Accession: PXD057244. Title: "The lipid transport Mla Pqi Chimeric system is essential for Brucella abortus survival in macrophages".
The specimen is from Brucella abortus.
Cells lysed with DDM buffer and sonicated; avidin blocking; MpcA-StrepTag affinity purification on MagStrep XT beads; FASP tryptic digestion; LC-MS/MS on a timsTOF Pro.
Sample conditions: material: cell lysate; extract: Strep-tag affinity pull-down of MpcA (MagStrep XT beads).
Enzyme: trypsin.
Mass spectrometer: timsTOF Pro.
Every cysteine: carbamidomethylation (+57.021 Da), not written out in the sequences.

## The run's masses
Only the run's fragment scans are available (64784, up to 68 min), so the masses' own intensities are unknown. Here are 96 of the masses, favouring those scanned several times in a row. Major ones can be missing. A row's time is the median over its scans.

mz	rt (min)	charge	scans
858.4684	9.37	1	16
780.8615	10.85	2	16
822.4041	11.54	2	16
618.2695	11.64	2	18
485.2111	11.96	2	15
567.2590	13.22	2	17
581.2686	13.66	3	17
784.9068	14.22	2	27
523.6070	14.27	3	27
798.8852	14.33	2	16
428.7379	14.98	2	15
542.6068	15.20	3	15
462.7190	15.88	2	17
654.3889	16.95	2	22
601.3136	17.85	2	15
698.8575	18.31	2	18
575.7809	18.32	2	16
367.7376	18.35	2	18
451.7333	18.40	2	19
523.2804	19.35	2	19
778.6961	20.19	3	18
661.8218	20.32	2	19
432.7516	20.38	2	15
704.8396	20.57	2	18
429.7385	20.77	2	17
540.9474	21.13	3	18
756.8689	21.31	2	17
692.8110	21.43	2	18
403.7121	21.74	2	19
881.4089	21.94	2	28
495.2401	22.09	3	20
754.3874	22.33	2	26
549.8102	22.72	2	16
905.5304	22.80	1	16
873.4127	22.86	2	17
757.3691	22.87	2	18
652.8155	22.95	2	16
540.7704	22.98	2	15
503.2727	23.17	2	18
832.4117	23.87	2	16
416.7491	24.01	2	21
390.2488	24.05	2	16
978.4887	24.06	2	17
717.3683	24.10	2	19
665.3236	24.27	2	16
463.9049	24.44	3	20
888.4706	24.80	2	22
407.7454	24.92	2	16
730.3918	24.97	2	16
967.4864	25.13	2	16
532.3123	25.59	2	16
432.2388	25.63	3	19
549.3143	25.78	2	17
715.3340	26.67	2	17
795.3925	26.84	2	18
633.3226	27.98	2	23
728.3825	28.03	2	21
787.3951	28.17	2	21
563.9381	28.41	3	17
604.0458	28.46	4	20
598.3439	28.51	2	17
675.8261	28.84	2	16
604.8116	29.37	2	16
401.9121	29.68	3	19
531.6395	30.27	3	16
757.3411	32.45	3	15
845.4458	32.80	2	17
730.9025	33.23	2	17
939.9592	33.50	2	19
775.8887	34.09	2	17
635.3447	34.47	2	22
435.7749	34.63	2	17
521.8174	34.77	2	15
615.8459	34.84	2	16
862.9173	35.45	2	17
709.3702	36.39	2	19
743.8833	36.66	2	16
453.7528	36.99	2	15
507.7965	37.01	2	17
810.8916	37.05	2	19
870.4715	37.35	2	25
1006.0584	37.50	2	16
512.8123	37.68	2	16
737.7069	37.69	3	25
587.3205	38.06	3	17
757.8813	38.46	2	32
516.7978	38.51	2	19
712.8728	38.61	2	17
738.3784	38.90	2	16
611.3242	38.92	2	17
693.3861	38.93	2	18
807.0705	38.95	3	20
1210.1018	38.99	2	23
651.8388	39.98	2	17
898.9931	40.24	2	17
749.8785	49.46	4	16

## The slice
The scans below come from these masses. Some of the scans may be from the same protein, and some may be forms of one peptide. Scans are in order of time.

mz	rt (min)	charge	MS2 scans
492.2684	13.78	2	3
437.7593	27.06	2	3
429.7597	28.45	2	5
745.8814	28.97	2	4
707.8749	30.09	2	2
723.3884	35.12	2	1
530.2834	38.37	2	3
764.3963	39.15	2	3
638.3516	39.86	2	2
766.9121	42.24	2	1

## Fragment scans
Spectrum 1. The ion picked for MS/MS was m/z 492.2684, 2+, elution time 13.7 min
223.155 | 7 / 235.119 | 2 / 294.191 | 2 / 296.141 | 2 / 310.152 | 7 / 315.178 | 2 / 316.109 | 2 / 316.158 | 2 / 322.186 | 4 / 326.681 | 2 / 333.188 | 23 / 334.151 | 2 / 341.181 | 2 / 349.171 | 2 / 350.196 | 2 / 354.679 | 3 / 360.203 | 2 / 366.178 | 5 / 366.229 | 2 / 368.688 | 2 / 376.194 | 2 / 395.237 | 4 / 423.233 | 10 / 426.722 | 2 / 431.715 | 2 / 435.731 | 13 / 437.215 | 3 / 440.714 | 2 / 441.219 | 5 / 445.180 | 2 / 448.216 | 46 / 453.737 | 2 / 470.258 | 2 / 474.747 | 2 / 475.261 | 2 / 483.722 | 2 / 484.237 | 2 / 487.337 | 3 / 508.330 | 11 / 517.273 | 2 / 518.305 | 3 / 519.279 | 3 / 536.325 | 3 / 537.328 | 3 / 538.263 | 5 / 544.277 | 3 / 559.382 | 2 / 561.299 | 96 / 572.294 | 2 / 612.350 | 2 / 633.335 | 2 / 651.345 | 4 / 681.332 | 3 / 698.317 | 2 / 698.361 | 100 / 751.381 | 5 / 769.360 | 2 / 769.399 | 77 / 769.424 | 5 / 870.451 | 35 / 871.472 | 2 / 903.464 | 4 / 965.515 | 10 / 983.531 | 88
Best candidate: LTAHLDTGR
Match probability: 99%
Other contenders: none close
Fragment assignments:
333.188: y3
448.216: y4
561.299: y5
698.361: y6
769.399: y7
870.451: y8
435.731: y8(2+)
423.233: b4
536.325: b5
651.345: b6
315.178: y3-H2O
316.158: y3-NH3
544.277: y5-NH3
681.332: y6-NH3
751.381: y7-H2O
376.194: y7-H2O(2+)
426.722: y8-H2O(2+)
518.305: b5-H2O
633.335: b6-H2O
983.531: parent
310.152: internal-TAH
322.186: internal-AHL
366.178: internal-HLD
437.215: internal-AHLD

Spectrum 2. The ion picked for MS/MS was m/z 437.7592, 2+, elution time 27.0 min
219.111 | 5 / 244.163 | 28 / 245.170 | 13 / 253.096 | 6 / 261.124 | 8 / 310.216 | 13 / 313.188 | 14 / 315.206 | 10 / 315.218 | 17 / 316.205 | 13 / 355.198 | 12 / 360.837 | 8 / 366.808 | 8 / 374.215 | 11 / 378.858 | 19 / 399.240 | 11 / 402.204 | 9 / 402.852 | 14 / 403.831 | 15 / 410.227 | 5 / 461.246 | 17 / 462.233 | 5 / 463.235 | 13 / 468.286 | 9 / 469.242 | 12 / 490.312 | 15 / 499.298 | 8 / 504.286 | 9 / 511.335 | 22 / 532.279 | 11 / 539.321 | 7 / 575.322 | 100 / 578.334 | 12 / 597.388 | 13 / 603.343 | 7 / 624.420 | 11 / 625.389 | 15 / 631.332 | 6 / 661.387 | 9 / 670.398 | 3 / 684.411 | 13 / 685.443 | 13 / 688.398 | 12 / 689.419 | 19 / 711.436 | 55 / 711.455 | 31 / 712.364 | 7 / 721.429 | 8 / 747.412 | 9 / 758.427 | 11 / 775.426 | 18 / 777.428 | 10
Best candidate: VSIIM[Oxidation]APK
Match probability: 99%
Other contenders: none close
Fragment assignments:
244.163: y2
462.233: y4
575.322: y5
688.398: y6
775.426: y7
631.332: b6
711.436: y7-CH4SO
603.343: a6

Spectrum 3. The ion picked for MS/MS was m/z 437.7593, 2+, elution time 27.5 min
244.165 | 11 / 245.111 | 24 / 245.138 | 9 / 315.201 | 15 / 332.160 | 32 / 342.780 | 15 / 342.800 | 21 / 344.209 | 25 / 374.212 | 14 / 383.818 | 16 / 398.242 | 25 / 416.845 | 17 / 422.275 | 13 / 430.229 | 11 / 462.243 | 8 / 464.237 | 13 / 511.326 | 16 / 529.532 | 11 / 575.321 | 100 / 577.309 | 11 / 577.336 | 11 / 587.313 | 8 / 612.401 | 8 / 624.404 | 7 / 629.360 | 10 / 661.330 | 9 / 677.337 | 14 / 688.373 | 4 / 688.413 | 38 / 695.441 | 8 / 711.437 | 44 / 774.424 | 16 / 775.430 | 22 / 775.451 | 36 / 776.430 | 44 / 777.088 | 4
Same precursor as scan 2 and at about the same time. The peaks in common include scan 2's y2, y4, y5, y6 and y7.
Best candidate: VSIIM[Oxidation]APK
Match probability: 99%
Other contenders: none close
Fragment assignments:
244.165: y2
315.201: y3
462.243: y4
575.321: y5
688.413: y6
775.430: y7
511.326: y5-CH4SO
624.404: y6-CH4SO
711.437: y7-CH4SO
332.160: internal-IM[Oxidation]A
374.212: internal-IIM[Oxidation]

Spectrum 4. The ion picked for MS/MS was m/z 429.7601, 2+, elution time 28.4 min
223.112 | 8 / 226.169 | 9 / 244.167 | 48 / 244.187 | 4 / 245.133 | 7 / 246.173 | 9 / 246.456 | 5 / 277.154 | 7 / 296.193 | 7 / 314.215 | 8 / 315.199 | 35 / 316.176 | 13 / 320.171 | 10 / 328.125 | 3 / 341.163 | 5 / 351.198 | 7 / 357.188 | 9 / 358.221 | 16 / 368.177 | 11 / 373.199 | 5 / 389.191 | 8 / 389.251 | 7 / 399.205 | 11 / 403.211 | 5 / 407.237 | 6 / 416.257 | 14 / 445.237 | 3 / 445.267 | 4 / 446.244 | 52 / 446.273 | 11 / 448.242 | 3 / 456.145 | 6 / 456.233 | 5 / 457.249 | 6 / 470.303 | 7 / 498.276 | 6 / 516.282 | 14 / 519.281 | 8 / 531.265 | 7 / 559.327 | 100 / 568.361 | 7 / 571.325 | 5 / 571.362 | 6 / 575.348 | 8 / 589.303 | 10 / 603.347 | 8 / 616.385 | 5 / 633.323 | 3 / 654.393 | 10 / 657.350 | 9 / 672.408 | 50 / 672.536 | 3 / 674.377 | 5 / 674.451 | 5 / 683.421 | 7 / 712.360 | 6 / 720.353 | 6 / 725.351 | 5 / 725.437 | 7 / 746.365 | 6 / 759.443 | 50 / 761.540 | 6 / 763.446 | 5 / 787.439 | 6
Against scan 2, the neutral mass is about 16.00 Da lighter. Recurring here: scan 2's y2. Moved by the same mass: that scan's y4 to 446.244, y5 to 559.327, y6 to 672.408, y7 to 759.443.
Best candidate: VSIIMAPK
Match probability: 99%
Other contenders: none close
Fragment assignments:
244.167: y2
315.199: y3
446.244: y4
559.327: y5
672.408: y6
759.443: y7
245.133: internal-IM

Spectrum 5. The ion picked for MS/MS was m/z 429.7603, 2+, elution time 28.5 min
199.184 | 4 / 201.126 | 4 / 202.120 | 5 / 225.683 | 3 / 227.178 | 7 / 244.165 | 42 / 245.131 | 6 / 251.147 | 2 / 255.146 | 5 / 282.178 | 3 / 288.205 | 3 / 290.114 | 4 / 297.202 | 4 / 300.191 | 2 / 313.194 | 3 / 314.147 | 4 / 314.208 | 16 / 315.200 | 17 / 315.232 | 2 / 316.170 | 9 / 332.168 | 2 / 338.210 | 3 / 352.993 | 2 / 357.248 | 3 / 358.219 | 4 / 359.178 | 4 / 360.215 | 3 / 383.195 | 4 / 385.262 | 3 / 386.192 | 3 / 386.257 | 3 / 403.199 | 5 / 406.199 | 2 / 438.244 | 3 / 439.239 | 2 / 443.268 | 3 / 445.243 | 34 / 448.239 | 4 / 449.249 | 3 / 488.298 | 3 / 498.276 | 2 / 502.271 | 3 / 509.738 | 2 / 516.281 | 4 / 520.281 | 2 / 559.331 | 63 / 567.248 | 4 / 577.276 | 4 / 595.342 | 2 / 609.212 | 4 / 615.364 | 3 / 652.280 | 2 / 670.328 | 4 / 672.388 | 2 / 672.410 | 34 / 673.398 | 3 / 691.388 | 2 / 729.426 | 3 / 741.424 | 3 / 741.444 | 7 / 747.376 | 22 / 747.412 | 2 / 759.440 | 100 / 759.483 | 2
The same precursor as scan 4 and at about the same time. The peaks in common include that scan's y2, y3, y5, y6 and y7.
Best candidate: VSIIMAPK
Match probability: 99%
Other contenders: none close
Fragment assignments:
244.165: y2
315.200: y3
559.331: y5
672.410: y6
759.440: y7
300.191: b3
741.424: y7-H2O
282.178: b3-H2O
245.131: internal-IM
314.208: internal-SII
316.170: internal-IMA

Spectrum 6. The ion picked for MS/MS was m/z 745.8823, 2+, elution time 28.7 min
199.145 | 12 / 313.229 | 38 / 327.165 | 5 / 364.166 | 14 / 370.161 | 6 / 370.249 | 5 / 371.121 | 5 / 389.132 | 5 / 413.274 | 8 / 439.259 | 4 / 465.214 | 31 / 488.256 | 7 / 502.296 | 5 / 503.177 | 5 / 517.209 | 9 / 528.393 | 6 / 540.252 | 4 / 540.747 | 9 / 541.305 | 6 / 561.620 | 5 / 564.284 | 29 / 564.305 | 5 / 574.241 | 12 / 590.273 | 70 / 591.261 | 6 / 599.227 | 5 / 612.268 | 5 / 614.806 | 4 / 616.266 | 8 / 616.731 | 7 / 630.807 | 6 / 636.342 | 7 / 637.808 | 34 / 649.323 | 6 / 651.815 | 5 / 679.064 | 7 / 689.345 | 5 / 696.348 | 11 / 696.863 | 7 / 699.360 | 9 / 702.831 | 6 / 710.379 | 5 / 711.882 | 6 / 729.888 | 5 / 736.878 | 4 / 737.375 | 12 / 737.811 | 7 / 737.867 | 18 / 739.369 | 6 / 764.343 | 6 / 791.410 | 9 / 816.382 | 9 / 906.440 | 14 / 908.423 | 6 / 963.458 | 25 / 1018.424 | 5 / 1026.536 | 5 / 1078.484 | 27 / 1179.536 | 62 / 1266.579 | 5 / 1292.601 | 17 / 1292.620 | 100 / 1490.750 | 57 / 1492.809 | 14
Best candidate: VVLTDGDNIVTGCK
Match probability: 99%
Other contenders: none close
Fragment assignments:
364.166: y3
465.214: y4
564.284: y5
791.410: y7
906.440: y8
963.458: y9
1078.484: y10
1179.536: y11
590.273: y11(2+)
1292.620: y12
696.348: y13(2+)
199.145: b2
413.274: b4
637.808: y12-H2O(2+)
736.878: parent-H2O(2+)
737.375: parent-NH3(2+)
1490.750: parent
389.132: internal-TDGD

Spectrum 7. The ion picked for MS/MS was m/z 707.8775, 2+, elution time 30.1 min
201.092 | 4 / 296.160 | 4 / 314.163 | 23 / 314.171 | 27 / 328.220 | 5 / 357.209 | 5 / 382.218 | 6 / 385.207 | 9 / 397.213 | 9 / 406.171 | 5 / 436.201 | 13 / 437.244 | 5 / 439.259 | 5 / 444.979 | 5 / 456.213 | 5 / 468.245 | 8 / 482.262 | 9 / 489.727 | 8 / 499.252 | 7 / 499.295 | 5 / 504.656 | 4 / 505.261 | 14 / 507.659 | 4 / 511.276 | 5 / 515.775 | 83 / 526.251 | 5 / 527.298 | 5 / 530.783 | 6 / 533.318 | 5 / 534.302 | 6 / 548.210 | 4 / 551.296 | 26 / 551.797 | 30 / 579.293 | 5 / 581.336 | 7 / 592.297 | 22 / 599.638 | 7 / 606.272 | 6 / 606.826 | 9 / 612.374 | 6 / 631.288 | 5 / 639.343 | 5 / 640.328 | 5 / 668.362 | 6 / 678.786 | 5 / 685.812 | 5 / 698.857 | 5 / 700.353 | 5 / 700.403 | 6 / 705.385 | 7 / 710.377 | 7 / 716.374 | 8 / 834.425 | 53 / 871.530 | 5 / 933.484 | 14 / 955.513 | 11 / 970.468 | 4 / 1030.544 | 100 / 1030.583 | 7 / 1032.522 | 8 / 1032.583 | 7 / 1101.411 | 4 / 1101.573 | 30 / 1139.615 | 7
Best candidate: AEIAPVEISAETKG
Match probability: 99%
Other contenders: none close
Fragment assignments:
505.261: y5
592.297: y6
705.385: y7
834.425: y8
933.484: y9
1030.544: y10
515.775: y10(2+)
1101.573: y11
551.296: y11(2+)
314.171: b3
385.207: b4
482.262: b5
581.336: b6
710.377: b7
296.160: b3-H2O
698.857: parent-H2O(2+)
439.259: internal-PVEI
551.797: y11(2+) iso1

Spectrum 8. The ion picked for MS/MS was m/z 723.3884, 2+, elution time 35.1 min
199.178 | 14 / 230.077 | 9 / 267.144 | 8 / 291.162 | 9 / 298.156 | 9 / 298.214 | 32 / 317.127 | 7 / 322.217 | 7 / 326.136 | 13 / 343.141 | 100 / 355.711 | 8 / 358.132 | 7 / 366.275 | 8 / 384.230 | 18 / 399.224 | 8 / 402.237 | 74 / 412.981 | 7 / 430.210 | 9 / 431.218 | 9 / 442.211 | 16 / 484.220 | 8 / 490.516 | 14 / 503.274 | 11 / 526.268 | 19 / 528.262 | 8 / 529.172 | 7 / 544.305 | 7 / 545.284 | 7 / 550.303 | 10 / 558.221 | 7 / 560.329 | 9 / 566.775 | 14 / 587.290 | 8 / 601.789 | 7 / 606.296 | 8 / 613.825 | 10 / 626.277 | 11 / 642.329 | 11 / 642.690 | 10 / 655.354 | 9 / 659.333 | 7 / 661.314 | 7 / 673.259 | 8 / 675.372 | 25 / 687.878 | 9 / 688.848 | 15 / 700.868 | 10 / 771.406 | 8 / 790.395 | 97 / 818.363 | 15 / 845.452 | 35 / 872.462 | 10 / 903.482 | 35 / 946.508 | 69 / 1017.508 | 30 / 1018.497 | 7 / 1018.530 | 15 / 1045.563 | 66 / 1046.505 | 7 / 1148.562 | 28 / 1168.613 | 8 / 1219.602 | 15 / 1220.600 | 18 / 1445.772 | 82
Best candidate: ILAMNLDTATPTGK
Match probability: 99%
Other contenders: none close
Fragment assignments:
402.237: y4
675.372: y7
790.395: y8
903.482: y9
1017.508: y10
1148.562: y11
1219.602: y12
298.214: b3
771.406: b7
872.462: b8
384.230: y4-H2O
601.789: y12-NH3(2+)
526.268: b5-NH3
199.178: a2
1445.772: parent
317.127: internal-AMN
430.210: internal-LAMN
1220.600: y12 iso1

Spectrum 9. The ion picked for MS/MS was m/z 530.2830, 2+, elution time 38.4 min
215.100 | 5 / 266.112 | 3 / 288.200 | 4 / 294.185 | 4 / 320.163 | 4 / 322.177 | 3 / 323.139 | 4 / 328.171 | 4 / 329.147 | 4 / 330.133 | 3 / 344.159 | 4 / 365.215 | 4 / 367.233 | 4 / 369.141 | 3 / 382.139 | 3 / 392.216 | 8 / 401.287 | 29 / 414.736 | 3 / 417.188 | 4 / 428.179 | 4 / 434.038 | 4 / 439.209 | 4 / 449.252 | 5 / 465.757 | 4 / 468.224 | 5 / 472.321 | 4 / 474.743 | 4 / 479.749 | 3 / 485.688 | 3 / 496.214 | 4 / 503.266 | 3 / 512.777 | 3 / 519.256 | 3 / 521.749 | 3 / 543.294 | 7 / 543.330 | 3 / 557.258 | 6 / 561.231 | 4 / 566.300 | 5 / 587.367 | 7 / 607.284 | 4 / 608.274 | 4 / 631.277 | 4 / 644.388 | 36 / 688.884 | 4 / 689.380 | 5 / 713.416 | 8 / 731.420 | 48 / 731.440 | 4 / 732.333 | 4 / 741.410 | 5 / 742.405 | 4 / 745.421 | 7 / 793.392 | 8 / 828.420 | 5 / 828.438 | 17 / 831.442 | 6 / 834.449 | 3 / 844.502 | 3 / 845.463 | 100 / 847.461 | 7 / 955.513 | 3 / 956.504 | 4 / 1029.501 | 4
Best candidate: DVNSGWLLR
Match probability: 99%
Other contenders: none close
Fragment assignments:
288.200: y2
401.287: y3
587.367: y4
294.185: y4(2+)
644.388: y5
731.420: y6
845.463: y7
215.100: b2
329.147: b3
713.416: y6-H2O
828.438: y7-NH3

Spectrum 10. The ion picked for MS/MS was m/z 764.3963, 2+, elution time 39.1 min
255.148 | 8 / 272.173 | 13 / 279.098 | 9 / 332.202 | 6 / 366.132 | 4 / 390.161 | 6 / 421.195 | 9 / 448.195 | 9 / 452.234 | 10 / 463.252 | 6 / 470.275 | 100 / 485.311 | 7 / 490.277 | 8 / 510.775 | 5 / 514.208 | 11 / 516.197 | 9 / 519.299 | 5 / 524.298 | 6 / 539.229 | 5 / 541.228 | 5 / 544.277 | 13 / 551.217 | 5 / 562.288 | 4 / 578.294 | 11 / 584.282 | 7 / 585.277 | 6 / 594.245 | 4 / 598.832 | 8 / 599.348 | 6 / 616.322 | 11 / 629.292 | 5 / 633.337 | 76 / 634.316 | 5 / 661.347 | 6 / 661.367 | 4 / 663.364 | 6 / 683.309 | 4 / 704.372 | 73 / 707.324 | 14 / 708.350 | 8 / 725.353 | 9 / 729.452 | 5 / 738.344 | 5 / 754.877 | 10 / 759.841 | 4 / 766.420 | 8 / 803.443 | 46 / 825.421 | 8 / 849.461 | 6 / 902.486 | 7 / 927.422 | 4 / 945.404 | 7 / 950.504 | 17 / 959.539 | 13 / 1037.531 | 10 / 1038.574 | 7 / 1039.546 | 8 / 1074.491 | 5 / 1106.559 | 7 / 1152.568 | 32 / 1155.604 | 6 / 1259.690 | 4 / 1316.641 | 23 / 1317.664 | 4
Best candidate: LVYDSFVAYPTPR
Match probability: 99%
Other contenders: none close
Fragment assignments:
272.173: y2
470.275: y4
633.337: y5
704.372: y6
803.443: y7
950.504: y8
1037.531: y9
1152.568: y10
725.353: b6
255.148: y2-NH3
279.098: internal-YD
366.132: internal-YDS

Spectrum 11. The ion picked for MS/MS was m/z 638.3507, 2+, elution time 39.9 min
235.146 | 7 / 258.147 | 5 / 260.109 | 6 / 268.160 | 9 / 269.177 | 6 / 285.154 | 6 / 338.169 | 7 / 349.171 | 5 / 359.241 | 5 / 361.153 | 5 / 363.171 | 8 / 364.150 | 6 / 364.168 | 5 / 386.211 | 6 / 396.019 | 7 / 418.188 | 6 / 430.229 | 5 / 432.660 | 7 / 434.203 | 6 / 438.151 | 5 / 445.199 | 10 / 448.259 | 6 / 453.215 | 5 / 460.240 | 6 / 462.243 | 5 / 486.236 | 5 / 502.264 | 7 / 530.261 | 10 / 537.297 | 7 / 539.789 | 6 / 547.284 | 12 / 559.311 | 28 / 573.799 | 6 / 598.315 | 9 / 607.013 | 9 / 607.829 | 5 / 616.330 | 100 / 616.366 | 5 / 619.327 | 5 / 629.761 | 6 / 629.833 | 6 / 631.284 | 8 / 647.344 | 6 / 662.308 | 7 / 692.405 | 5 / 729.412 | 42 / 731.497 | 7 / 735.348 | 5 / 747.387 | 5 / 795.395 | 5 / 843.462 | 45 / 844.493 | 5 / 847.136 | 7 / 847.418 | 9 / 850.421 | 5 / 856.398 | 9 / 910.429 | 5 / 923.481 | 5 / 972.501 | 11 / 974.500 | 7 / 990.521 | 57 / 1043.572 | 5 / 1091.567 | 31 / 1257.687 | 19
Best candidate: AITFNIGPIDSK
Match probability: 99%
Other contenders: none close
Fragment assignments:
349.171: y3
559.311: y5
616.330: y6
729.412: y7
843.462: y8
990.521: y9
1091.567: y10
547.284: b5
598.315: y6-H2O
972.501: y9-H2O
530.261: b5-NH3
629.833: parent-NH3(2+)
285.154: internal-NIG

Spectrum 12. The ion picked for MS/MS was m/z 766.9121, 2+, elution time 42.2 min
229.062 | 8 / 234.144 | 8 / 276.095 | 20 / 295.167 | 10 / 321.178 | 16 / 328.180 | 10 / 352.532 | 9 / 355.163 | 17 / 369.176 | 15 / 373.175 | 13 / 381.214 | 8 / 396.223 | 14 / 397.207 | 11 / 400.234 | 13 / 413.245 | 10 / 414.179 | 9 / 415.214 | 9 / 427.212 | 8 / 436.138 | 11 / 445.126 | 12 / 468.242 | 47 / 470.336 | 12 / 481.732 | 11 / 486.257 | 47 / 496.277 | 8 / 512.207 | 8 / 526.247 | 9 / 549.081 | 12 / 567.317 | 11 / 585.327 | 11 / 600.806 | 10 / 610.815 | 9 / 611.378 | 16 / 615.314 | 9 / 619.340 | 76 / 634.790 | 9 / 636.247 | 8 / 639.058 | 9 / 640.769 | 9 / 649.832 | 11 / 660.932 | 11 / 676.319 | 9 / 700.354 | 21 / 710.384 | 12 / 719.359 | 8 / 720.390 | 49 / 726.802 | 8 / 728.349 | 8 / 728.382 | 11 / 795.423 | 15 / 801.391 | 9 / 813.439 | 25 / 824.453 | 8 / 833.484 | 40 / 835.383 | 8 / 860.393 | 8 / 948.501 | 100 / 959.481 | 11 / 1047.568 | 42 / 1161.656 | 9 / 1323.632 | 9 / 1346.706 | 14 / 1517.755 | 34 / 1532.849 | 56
Best candidate: SVADLVDLTGQLSSK
Match probability: 99%
Other contenders: none close
Fragment assignments:
234.144: y2
321.178: y3
619.340: y6
720.390: y7
833.484: y8
948.501: y9
1047.568: y10
1346.706: y13
373.175: b4
486.257: b5
585.327: b6
700.354: b7
813.439: b8
355.163: b4-H2O
468.242: b5-H2O
567.317: b6-H2O
795.423: b8-H2O

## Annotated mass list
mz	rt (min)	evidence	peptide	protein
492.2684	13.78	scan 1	LTAHLDTGR	Organic solvent tolerance-like N-terminal domain-containing protein (Q57FM0)
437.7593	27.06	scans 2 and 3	VSIIM[Oxidation]APK	Organic solvent tolerance-like N-terminal domain-containing protein (Q57FM0)
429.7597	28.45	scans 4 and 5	VSIIMAPK	Organic solvent tolerance-like N-terminal domain-containing protein (Q57FM0)
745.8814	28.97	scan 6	VVLTDGDNIVTGCK	Organic solvent tolerance-like N-terminal domain-containing protein (Q57FM0)
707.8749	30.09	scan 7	AEIAPVEISAETKG	petB
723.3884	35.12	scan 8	ILAMNLDTATPTGK	Site-specific recombinase, resolvase family (Q57D55)
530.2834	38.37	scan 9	DVNSGWLLR	petB
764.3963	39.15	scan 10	LVYDSFVAYPTPR	petB
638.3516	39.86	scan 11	AITFNIGPIDSK	petB
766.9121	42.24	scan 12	SVADLVDLTGQLSSK	Site-specific recombinase, resolvase family (Q57D55)

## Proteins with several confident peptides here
- Scans 1, 2, 3, 4, 5 and 6: 3 peptides of Organic solvent tolerance-like N-terminal domain-containing protein (BruAb1_0152, Q57FM0). These scans cover residues 149-171 and 185-192 of its 204 residues.
- Scans 7, 9, 10 and 11: 4 peptides of Cytochrome b (petB, Q57BX5). These scans cover residues 27-39, 86-94, 301-312 and 419-432 of its 432 residues.
- Scans 8 and 12: 2 peptides of Site-specific recombinase, resolvase family (BruAb1_0287, Q57D55). These scans cover residues 86-100 and 106-119 of its 205 residues.